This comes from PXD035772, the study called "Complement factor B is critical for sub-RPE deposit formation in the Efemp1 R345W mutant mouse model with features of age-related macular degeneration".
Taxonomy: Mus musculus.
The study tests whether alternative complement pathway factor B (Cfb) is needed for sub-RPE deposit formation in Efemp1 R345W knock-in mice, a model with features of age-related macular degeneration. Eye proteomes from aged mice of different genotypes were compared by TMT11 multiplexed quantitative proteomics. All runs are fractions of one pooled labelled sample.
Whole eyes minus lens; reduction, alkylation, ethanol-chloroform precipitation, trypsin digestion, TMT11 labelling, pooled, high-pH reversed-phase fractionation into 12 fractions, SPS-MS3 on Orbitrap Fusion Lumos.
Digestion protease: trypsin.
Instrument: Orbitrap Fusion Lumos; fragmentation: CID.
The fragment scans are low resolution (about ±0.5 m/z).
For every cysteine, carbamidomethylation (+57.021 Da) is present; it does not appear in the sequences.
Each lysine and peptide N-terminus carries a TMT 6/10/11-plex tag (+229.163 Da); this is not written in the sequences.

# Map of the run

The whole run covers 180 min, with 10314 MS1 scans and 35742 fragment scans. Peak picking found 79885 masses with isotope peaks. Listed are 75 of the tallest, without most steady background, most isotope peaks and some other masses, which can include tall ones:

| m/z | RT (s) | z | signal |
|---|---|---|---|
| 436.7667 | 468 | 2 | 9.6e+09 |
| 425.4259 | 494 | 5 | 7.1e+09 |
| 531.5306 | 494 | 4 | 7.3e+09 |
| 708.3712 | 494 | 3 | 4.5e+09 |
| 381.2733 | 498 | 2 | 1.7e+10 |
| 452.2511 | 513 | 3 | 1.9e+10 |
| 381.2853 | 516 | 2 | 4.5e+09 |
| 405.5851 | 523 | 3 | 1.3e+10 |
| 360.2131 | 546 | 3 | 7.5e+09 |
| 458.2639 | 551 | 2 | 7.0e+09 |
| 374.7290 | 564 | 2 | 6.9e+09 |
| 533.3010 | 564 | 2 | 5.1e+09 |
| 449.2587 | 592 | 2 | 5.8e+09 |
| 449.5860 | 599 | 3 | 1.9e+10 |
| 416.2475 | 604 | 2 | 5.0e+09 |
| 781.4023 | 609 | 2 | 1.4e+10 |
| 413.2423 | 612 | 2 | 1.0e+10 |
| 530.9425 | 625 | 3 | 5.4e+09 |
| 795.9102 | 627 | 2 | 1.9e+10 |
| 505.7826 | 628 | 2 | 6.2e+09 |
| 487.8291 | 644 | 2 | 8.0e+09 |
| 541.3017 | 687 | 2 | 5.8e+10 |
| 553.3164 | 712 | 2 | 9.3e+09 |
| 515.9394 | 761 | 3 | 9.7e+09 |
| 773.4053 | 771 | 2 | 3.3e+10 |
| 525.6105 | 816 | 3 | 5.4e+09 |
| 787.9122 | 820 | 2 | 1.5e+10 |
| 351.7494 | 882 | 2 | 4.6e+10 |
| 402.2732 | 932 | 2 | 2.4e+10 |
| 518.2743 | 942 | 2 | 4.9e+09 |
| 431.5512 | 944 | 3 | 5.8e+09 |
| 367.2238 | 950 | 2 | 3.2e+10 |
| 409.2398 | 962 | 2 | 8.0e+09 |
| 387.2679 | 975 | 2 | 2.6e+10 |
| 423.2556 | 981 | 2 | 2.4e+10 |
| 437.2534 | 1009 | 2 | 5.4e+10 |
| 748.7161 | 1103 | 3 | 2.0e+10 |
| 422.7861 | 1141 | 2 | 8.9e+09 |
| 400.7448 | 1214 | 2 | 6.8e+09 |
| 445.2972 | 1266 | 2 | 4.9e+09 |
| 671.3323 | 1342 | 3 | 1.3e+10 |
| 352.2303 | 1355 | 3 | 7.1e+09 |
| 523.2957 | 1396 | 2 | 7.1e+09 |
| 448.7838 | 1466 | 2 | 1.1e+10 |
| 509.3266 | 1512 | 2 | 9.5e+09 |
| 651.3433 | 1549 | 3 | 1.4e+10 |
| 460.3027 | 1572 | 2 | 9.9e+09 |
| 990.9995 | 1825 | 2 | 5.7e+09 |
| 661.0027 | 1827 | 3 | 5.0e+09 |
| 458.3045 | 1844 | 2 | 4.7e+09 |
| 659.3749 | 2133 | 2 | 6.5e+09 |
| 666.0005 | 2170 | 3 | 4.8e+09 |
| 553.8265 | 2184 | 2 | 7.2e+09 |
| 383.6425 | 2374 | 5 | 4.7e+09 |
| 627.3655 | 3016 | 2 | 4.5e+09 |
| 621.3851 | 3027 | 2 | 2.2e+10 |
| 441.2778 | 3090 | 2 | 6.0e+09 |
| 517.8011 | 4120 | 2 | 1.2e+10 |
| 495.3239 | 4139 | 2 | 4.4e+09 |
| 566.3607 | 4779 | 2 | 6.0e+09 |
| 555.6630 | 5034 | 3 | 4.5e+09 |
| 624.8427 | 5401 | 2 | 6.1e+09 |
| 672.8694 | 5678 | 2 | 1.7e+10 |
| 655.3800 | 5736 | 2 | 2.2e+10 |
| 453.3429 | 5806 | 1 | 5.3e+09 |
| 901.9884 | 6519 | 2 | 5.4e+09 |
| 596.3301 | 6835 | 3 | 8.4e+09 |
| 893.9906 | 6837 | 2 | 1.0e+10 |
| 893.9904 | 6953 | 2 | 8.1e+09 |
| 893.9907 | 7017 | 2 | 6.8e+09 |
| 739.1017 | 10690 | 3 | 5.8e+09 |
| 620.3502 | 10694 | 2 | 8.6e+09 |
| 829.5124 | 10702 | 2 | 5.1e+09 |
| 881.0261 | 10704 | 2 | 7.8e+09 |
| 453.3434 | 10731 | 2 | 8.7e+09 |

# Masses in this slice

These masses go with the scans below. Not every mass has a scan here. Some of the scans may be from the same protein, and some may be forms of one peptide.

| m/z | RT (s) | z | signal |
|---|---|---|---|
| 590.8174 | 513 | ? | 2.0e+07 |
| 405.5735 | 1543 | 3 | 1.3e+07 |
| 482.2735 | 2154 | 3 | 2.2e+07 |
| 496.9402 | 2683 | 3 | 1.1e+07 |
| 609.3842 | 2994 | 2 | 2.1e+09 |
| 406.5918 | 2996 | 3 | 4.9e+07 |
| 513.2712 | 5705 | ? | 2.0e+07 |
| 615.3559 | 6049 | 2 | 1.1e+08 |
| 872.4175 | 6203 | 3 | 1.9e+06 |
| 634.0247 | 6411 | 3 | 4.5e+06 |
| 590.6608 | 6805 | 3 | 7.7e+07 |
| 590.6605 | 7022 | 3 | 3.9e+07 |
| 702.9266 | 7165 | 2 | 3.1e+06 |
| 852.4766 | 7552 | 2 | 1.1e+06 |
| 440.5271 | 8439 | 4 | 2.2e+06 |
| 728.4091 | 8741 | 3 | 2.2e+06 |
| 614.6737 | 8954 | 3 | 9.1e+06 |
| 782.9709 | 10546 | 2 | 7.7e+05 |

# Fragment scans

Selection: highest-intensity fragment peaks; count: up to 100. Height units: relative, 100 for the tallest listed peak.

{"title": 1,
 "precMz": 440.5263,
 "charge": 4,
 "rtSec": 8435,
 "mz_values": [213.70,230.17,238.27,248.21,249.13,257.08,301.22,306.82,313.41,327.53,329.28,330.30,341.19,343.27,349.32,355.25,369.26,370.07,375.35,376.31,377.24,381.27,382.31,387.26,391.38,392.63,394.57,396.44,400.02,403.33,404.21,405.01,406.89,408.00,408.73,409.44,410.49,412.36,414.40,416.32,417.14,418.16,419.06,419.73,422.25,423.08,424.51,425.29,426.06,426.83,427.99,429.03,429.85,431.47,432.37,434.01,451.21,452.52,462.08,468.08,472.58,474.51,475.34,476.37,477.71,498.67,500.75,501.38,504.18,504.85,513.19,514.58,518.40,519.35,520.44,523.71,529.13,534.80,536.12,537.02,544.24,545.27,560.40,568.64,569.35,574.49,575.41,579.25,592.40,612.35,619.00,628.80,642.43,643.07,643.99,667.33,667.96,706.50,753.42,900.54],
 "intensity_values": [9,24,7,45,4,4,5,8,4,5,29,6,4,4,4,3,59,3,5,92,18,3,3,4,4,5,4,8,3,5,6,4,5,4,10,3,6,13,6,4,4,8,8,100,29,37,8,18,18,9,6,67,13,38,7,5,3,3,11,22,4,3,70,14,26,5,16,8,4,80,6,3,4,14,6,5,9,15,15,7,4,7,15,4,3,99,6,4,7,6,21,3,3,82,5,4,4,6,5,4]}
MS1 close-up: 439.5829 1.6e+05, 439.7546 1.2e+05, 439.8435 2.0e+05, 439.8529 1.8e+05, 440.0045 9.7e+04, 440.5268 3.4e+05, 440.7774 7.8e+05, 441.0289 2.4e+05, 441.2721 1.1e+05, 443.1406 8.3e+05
First choice: no peptide assigned

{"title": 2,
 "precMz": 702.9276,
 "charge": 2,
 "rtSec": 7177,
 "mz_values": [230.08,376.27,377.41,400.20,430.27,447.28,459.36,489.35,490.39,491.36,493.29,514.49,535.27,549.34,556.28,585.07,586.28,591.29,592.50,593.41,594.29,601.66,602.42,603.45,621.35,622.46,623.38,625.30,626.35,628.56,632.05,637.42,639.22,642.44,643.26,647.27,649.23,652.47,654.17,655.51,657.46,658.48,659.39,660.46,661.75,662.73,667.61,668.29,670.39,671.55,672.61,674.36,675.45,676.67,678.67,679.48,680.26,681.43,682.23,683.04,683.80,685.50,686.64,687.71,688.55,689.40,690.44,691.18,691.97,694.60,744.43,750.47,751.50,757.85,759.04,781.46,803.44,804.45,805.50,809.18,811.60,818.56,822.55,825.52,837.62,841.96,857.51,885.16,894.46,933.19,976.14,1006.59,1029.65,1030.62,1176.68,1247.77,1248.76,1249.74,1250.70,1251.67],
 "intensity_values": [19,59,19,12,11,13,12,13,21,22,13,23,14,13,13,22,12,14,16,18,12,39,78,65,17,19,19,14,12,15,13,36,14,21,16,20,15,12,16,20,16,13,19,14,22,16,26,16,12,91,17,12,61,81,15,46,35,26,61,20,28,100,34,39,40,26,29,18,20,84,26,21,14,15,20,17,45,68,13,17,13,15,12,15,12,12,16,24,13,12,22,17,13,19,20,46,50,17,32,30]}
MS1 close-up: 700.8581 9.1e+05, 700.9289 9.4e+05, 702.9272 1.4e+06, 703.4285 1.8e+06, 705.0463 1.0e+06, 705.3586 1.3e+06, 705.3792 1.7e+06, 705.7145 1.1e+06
First choice: GLNSSDLLK - 0.99
Fragment assignments:
y1: 376.27
y1 isotope: 377.41
b2: 400.20
y2: 489.35
y3: 602.42
b5-H2O: 670.39
b6: 803.44
y5: 804.45
y5 isotope: 805.50
b8: 1029.65

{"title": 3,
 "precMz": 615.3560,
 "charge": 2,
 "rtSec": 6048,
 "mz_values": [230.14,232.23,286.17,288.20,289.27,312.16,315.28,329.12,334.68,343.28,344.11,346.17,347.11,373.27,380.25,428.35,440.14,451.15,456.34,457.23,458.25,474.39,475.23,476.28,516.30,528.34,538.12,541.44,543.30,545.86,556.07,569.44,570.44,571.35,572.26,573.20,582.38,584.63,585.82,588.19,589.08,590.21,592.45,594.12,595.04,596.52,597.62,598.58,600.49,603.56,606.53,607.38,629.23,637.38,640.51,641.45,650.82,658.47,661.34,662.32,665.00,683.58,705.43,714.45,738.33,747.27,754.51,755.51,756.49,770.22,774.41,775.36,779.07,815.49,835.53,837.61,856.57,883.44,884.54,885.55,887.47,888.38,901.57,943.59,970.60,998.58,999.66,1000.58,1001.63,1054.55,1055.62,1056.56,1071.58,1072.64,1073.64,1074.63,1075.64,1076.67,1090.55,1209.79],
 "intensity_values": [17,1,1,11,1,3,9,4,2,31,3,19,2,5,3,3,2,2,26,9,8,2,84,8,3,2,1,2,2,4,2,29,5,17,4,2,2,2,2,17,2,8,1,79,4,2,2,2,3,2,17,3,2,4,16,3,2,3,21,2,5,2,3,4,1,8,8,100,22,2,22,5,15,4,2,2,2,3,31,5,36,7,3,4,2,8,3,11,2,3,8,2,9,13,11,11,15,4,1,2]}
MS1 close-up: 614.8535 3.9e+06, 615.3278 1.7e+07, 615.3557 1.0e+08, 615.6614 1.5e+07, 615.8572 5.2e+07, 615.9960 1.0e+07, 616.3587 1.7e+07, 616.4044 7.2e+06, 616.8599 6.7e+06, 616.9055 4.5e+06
First choice: LLLADENGR - 0.99
Fragment assignments:
a1: 315.28
y3-NH3: 329.12
b1: 343.28
y3: 346.17
a2: 428.35
b2: 456.34
y4: 475.23
y4 isotope: 476.28
b3: 569.44
b3 isotope: 570.44
y5: 590.21
p-H2O 2+: 606.53
b4: 640.51
b4 isotope: 641.45
y6: 661.34
y6 isotope: 662.32
b5: 755.51
b5 isotope: 756.49
y7: 774.41
y7 isotope: 775.36
a6: 856.57
b6: 884.54
b6 isotope: 885.55
y8: 887.47
y8 isotope: 888.38
b7: 998.58
b7 isotope: 999.66
b8: 1055.62
b8 isotope: 1056.56

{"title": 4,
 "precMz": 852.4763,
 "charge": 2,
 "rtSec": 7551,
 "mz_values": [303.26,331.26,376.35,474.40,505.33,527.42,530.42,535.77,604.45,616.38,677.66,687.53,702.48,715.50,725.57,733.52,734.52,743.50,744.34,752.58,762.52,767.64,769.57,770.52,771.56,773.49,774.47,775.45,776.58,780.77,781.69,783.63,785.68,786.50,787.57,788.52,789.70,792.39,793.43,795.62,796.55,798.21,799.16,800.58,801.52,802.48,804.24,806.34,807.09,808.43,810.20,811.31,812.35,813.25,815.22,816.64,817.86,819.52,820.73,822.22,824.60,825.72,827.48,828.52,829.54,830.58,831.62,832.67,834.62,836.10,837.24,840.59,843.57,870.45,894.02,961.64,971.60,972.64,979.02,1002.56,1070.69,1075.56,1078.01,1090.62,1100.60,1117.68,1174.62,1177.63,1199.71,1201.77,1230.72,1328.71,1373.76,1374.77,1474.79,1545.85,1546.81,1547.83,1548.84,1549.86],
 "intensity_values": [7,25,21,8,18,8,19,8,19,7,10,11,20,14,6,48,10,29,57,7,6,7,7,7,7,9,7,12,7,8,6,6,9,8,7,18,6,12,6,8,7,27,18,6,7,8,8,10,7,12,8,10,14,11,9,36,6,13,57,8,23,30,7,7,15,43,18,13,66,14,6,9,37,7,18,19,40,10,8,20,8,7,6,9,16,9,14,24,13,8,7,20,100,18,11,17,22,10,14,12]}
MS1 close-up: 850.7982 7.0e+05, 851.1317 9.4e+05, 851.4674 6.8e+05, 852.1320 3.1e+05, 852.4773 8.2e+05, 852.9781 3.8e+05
First choice: TPVSELDEVEK - 0.99
Fragment assignments:
a1: 303.26
b1: 331.26
y1: 376.35
y2: 505.33
b3: 527.42
y3: 604.45
y10 2+: 687.53
y4-H2O or a5: 715.50
b5-H2O: 725.57
y4: 733.52
y4 isotope: 734.52
b5: 743.50
a6: 828.52
p-H2O 2+: 843.57
y6: 961.64
b7: 971.60
b7 isotope: 972.64
y7: 1090.62
b8: 1100.60
y8: 1177.63
b9: 1199.71
b10: 1328.71
y10: 1373.76
y10 isotope: 1374.77

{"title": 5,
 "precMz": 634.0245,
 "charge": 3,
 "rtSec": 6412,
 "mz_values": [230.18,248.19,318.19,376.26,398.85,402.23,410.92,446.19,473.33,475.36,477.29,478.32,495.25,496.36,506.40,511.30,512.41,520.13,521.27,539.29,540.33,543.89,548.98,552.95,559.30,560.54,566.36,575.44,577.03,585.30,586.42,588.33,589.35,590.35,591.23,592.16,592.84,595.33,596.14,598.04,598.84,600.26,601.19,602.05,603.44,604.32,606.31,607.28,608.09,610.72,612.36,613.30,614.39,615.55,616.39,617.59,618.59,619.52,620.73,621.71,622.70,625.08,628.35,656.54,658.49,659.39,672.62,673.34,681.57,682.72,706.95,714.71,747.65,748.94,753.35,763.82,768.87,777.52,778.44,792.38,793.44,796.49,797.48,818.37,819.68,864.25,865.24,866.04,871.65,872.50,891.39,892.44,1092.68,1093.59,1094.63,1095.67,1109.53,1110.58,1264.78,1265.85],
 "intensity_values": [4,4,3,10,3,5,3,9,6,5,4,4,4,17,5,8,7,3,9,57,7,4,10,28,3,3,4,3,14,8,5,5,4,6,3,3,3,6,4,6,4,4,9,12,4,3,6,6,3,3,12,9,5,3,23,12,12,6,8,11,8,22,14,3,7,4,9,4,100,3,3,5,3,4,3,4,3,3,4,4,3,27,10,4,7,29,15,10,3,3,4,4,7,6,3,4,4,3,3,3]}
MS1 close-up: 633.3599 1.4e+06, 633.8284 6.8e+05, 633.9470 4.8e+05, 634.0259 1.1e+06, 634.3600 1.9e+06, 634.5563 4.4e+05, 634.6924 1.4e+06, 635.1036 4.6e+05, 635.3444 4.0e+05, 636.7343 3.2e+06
First choice: ATHPPSGNLPNPLLSR - 0.99
Fragment assignments:
b2: 402.23
y8-H2O 2+: 446.19
b8 2+: 496.36
a3: 511.30
b3-H2O: 521.27
b3: 539.29
b3 isotope: 540.33
b9 2+: 552.95
y5: 585.30
b10 2+: 601.19
p-H2O 3+: 628.35
y13-H2O 2+: 672.62
y13 2+: 681.57
y7: 796.49
y7 isotope: 797.48
y12: 1264.78

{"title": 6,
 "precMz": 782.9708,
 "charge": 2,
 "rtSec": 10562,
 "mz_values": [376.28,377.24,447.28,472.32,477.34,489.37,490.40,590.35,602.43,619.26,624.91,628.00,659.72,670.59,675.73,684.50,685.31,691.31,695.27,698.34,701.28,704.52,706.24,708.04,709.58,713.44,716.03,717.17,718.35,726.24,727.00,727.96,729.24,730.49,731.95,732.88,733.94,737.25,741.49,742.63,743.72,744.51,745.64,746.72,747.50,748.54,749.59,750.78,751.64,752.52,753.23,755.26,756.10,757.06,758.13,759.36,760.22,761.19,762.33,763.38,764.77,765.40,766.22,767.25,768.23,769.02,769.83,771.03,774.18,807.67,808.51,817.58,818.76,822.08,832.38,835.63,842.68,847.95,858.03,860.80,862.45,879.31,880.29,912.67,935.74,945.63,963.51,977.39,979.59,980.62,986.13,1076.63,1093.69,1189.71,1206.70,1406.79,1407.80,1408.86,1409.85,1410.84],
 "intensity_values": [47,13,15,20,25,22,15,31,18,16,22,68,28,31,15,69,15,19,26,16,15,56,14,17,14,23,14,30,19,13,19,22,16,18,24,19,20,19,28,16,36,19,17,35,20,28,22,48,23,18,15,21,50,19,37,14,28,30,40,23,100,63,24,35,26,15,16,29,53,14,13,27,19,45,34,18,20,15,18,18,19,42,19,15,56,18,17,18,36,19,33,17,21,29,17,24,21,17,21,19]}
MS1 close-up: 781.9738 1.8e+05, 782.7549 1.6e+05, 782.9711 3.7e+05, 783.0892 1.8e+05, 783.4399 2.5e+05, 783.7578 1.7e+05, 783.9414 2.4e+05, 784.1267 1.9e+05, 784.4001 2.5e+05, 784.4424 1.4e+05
First choice: ELFESQLLK - 0.90
Fragment assignments:
y1: 376.28
y1 isotope: 377.24
b2: 472.32
y2: 489.37
y3: 602.43
b3: 619.26
y4: 730.49
b4: 748.54
p-H2O 2+: 774.18
y5: 817.58
b5: 835.63
b6: 963.51
b7: 1076.63
y7: 1093.69
b8: 1189.71
y8: 1206.70

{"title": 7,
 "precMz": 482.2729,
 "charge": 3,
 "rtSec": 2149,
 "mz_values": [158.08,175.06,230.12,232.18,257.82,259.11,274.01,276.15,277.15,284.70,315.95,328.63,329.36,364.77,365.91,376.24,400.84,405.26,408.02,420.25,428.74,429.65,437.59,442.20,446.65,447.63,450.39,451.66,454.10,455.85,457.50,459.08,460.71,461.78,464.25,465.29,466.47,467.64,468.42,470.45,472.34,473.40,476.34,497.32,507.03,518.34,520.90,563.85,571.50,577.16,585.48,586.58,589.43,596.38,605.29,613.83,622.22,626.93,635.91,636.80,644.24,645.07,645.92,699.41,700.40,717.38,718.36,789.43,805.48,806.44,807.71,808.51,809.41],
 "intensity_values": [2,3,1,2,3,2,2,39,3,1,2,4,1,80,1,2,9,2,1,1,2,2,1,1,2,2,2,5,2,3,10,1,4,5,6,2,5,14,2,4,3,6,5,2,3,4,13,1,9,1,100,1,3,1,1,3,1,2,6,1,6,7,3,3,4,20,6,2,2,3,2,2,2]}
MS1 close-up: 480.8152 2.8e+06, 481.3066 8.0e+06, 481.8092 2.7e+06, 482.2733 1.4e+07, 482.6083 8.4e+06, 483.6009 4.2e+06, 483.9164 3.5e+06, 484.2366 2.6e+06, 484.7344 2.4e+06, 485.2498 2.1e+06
First choice: QRVDQALETR - 0.99
Fragment assignments:
y1: 175.06
y2: 276.15
b4 2+: 364.77
y8-H2O 2+: 457.50
b6 2+: 464.25
y8 2+: 466.47
y4: 518.34
b7 2+: 520.90
b8 2+ or a3: 585.48
y5: 589.43
b9 2+: 635.91
y6: 717.38
y6 isotope: 718.36

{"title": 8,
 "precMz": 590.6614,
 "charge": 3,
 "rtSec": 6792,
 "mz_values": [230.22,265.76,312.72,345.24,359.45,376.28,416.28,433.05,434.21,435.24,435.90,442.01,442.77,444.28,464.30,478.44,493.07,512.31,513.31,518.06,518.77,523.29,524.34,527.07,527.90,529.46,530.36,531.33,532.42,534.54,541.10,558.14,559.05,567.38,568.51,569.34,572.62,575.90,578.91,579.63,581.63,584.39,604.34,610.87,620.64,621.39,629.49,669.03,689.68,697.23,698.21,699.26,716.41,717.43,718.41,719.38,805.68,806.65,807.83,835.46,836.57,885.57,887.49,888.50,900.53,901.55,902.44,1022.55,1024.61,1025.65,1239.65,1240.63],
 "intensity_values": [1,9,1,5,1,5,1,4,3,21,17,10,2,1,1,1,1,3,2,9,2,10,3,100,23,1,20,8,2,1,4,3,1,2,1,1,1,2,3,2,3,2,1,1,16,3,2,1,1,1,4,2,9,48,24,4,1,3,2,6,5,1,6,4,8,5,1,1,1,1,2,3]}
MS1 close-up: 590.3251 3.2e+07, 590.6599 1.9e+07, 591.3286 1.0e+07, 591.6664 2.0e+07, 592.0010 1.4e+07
First choice: FGPWTSLQTM[Oxidation]K - 0.98
Fragment assignments:
y1: 376.28
y2: 523.29
y2 isotope: 524.34
y7 2+: 527.07
y8 2+: 620.64
b4: 717.43
b4 isotope: 718.41
b6-H2O: 887.49
b6-H2O isotope: 888.50

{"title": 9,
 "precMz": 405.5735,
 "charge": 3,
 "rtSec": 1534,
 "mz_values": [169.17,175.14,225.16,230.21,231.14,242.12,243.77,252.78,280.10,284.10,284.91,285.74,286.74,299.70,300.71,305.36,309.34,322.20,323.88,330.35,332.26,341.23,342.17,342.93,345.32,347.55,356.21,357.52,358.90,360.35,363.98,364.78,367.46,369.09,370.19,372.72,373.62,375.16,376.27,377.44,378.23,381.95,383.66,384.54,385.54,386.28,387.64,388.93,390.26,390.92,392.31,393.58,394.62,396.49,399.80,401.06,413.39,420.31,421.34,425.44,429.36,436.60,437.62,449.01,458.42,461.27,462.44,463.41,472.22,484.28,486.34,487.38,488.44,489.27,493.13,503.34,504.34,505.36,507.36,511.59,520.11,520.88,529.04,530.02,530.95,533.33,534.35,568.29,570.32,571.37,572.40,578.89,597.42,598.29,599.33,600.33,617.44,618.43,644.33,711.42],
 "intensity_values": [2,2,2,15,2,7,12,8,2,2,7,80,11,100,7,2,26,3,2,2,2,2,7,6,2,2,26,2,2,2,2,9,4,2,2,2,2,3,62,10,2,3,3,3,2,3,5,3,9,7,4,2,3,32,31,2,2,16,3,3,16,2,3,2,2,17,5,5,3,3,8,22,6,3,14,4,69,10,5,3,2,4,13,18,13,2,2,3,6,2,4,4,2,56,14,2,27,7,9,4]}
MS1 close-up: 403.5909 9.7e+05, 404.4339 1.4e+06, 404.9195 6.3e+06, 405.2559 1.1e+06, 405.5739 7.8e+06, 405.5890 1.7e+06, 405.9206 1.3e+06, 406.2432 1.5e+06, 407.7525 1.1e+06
First choice: GSIQIQPSR - 0.65
Fragment assignments:
y6 2+ or b5 2+: 364.78
p-H2O 3+: 399.80
b3 or y4: 487.38

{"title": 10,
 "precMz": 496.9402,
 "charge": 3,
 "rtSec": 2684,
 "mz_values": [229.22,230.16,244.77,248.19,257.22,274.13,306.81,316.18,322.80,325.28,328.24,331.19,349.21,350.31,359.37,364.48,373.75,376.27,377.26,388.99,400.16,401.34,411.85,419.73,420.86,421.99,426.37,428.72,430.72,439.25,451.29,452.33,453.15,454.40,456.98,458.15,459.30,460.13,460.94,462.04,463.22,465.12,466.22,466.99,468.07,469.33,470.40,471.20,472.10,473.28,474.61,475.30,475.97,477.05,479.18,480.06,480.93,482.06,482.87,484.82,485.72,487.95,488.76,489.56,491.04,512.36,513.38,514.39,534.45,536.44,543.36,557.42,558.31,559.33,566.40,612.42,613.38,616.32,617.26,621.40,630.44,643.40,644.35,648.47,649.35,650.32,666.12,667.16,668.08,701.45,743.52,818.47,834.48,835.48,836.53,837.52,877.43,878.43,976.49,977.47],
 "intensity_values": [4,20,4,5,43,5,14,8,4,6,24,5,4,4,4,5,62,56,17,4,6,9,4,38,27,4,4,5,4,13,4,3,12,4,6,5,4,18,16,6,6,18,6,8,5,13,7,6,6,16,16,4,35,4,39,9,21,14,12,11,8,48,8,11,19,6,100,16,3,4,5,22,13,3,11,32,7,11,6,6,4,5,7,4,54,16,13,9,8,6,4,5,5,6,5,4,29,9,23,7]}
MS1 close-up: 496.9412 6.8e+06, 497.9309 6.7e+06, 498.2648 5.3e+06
First choice: SATCPMVHK - 0.99
Fragment assignments:
y2 2+: 257.22
y3 2+: 306.81
b5 2+: 373.75
y1: 376.27
y1 isotope: 377.26
b6 2+: 439.25
p-H2O 3+: 491.04
y2: 513.38
y2 isotope: 514.39
b8 2+: 557.42
y3: 612.42
y3 isotope: 613.38
b4: 649.35
b4 isotope: 650.32
y4: 743.52
b6: 877.43
b6 isotope: 878.43
b7: 976.49
b7 isotope: 977.47

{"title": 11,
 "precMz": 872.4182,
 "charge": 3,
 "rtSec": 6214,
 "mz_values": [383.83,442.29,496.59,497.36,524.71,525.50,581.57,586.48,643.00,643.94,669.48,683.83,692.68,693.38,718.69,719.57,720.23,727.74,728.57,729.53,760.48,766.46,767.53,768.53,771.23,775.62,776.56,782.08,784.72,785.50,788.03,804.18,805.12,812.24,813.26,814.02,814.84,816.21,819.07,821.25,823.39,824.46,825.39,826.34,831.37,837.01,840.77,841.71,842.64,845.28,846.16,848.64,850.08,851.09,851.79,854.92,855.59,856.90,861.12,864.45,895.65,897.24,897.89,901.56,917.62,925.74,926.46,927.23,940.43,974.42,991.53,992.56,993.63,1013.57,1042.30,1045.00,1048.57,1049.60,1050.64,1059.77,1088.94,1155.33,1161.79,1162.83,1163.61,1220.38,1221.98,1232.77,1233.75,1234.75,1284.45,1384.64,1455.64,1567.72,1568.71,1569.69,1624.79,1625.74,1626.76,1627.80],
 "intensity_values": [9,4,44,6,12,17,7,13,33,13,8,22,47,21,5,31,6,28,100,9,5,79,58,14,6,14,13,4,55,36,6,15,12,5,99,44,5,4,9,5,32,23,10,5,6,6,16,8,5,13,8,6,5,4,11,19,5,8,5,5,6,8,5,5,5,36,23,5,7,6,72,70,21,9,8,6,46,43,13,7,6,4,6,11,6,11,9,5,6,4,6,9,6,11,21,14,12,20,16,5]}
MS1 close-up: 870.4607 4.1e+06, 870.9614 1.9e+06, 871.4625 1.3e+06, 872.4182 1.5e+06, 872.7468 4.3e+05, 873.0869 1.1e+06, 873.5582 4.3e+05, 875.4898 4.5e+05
First choice: SCSCSETNEVALGPAGPP[Oxidation]GGPGLR - 0.20; or SCSCSETNEVALGPAGPPGGP[Oxidation]GLR - 0.15
Positional isomers that this scan does not fully resolve.
Fragment assignments (best match):
y8 2+: 383.83
y4: 442.29
y11 2+: 496.59
y12 2+: 524.71
y13 2+: 581.57
b9 2+: 643.00
y7: 669.48
y8: 766.46
b12-H2O 2+: 775.62
b12 2+: 784.72
y17 2+: 788.03
b13 2+: 813.26
y9: 823.39
b16 2+: 925.74
b6: 940.43
y11: 991.53
y12: 1048.57
y13: 1161.79
y14: 1232.77
b9: 1284.45
b12: 1567.72
b13: 1624.79

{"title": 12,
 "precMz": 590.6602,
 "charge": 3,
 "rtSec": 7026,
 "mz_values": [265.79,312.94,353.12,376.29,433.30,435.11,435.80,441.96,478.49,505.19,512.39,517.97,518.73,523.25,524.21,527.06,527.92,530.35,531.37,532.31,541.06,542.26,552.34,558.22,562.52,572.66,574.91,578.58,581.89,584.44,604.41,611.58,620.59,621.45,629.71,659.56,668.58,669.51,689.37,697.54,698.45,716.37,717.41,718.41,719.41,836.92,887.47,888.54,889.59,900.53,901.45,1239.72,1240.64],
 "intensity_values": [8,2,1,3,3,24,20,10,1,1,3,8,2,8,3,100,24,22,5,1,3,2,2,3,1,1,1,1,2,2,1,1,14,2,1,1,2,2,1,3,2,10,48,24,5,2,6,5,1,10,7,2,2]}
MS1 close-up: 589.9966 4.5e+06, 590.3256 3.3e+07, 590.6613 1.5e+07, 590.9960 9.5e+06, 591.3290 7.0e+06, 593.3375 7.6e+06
The same precursor as scan 8, but 4 min later. Shared peaks include scan 8's b4, y1, y2, y7 2+ and y8 2+.
First choice: FGPWTSLQTM[Oxidation]K - 0.98
Fragment assignments:
y3 2+: 312.94
y1: 376.29
y5 2+: 433.30
y2: 523.25
y2 isotope: 524.21
y7 2+: 527.06
y8 2+: 620.59
y10 2+: 697.54
b4: 717.41
b4 isotope: 718.41
b6-H2O: 887.47
y8: 1239.72

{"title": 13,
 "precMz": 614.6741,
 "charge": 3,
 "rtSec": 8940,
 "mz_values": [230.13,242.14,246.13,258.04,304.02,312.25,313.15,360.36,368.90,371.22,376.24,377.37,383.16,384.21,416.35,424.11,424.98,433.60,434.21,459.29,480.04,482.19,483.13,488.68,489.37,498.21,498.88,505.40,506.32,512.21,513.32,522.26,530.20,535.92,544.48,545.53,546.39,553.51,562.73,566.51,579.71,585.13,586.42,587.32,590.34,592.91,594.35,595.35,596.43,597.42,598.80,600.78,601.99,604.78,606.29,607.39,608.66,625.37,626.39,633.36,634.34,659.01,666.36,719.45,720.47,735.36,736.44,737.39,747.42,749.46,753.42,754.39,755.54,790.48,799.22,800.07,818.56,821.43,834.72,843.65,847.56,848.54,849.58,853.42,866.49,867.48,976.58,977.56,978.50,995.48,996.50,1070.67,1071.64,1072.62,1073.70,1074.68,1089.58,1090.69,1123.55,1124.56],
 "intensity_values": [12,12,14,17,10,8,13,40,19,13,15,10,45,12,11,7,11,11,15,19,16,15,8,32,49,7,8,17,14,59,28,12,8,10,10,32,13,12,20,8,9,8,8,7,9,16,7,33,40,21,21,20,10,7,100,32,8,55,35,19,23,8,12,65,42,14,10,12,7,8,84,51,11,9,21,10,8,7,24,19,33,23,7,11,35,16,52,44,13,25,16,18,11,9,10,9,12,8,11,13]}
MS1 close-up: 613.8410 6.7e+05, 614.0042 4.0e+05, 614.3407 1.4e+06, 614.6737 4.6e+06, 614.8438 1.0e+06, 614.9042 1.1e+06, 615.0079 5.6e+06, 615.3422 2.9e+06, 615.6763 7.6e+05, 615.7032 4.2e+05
First choice: TQFLQELQLEHAR - 0.99
Fragment assignments:
y2: 246.13
y3: 383.16
y3 isotope: 384.21
y7 2+: 434.21
b2: 459.29
b6 2+: 488.68
y8 2+: 498.21
y4: 512.21
b7 2+: 545.53
b3: 606.29
b3 isotope: 607.39
p-H2O 3+: 608.66
y5: 625.37
b4: 719.45
y12-H2O 2+: 747.42
y6: 753.42
y6 isotope: 754.39
b11 2+: 799.22
b12 2+: 834.72
b5: 847.56
b5 isotope: 848.54
y7: 866.49
y7 isotope: 867.48
b6: 976.58
y8: 995.48
y8 isotope: 996.50
b7: 1089.58
b7 isotope: 1090.69
y9: 1123.55

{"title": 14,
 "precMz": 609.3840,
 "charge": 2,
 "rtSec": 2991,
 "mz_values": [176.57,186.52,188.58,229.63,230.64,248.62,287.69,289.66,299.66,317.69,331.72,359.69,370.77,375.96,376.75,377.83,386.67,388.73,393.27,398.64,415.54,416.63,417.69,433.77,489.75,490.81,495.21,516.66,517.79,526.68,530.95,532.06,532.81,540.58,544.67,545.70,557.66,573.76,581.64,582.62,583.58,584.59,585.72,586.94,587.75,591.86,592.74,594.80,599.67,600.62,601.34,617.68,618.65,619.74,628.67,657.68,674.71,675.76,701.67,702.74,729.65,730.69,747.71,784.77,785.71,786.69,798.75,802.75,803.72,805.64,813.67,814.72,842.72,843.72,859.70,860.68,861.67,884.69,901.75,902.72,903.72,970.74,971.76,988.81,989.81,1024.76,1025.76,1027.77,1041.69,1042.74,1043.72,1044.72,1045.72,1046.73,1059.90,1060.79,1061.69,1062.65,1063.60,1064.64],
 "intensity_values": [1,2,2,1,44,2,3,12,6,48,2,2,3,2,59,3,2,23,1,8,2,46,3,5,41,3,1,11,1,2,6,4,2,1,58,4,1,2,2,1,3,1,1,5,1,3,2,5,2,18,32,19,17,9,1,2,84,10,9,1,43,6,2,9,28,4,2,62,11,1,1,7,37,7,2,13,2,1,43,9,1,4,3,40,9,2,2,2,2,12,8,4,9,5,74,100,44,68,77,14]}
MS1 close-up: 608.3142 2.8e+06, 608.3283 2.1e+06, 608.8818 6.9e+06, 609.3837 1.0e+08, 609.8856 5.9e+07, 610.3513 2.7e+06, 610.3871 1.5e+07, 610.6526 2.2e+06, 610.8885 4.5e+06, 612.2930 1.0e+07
First choice: SVQGQLK - 0.99
Fragment assignments:
a1: 289.66
b1: 317.69
y1: 376.75
y1 isotope: 377.83
a2: 388.73
b2-H2O: 398.64
b2: 416.63
b2 isotope: 417.69
y2: 489.75
y2 isotope: 490.81
a3: 516.66
b3: 544.67
b3 isotope: 545.70
b4-H2O: 583.58
y3: 617.68
y4-NH3: 657.68
y4: 674.71
y4 isotope: 675.76
a5: 701.67
b5: 729.65
b5 isotope: 730.69
y5-H2O: 784.77
y5-NH3: 785.71
y5-NH3 isotope: 786.69
y5: 802.75
y5 isotope: 803.72
a6: 814.72
b6: 842.72
b6 isotope: 843.72
y6: 901.75
y6 isotope: 902.72

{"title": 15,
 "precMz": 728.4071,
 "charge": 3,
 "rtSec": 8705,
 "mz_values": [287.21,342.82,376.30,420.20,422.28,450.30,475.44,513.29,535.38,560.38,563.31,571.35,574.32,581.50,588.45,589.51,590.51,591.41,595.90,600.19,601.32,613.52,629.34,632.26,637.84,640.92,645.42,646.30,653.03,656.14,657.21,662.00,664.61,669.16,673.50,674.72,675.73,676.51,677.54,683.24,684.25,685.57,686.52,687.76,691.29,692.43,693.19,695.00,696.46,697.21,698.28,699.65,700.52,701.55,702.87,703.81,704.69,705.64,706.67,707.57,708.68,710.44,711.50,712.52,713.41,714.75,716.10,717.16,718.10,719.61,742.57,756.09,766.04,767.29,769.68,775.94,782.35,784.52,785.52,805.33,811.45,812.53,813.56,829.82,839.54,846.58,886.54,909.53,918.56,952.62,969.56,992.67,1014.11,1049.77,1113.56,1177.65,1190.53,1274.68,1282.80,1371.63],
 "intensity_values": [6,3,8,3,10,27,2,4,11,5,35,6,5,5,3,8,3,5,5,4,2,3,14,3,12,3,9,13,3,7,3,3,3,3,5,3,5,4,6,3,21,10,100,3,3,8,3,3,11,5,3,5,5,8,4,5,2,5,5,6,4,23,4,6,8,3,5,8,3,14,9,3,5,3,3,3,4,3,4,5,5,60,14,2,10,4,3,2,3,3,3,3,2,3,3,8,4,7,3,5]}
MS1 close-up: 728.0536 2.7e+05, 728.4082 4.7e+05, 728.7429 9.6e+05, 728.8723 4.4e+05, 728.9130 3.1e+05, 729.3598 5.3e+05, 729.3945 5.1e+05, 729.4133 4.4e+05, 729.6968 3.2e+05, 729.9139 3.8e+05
First choice: DLLLQPPPQLGHAGAEAAR - 0.99
Fragment assignments:
b3: 571.35
y6: 574.32
y12 2+: 589.51
y13 2+: 637.84
y7: 645.42
b4: 684.25
y14 2+: 686.52
b11-H2O 2+: 692.43
y8: 782.35
b5: 812.53
b5 isotope: 813.56
y9: 839.54
b6: 909.53
y10: 952.62
y12: 1177.65
y13: 1274.68
y14: 1371.63

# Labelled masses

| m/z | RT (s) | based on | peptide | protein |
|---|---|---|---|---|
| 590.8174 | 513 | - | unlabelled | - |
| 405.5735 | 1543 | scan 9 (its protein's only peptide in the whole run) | GSIQIQPSR (uncertain) | Trim62, if the peptide is right (rests on one peptide) |
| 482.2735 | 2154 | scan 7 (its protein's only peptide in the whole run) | QRVDQALETR | Itga7 (rests on one peptide) |
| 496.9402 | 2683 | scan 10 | SATCPMVHK | Col14a1 |
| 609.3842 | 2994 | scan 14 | SVQGQLK | Myh3 |
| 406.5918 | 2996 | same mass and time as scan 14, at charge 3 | SVQGQLK | Myh3 |
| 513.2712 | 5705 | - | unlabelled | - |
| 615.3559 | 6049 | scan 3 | LLLADENGR | Slc25a12 |
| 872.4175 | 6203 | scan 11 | SCSCSETNEVALGPAGPP[Oxidation]GGPGLR (only a guess) | Col14a1, if the peptide is right |
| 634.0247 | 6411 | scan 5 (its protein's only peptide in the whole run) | ATHPPSGNLPNPLLSR | Cacnb2 (rests on one peptide) |
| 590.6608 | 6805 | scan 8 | FGPWTSLQTM[Oxidation]K | Bhmt2 |
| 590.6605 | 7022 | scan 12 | FGPWTSLQTM[Oxidation]K | Bhmt2 |
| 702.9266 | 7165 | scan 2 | GLNSSDLLK | Myh3 |
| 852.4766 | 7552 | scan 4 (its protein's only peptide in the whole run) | TPVSELDEVEK | Suco (rests on one peptide) |
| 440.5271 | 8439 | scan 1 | unlabelled | - |
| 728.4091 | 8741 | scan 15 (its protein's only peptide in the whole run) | DLLLQPPPQLGHAGAEAAR | Irf2bp2 (rests on one peptide) |
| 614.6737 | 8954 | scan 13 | TQFLQELQLEHAR | Slc25a12 |
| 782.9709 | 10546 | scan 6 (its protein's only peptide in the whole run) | ELFESQLLK | Cyp7b1 (rests on one peptide) |

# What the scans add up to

- Scans 2 and 14: 2 peptides of Myosin-3 (Myh3, P13541). These scans cover residues 390-398 and 1646-1652 of its 1940 residues.
- Scans 3 and 13: 2 peptides of Electrogenic aspartate/glutamate antiporter SLC25A12, mitochondrial (Slc25a12, Q8BH59). These scans cover residues 151-163 and 507-515 of its 677 residues.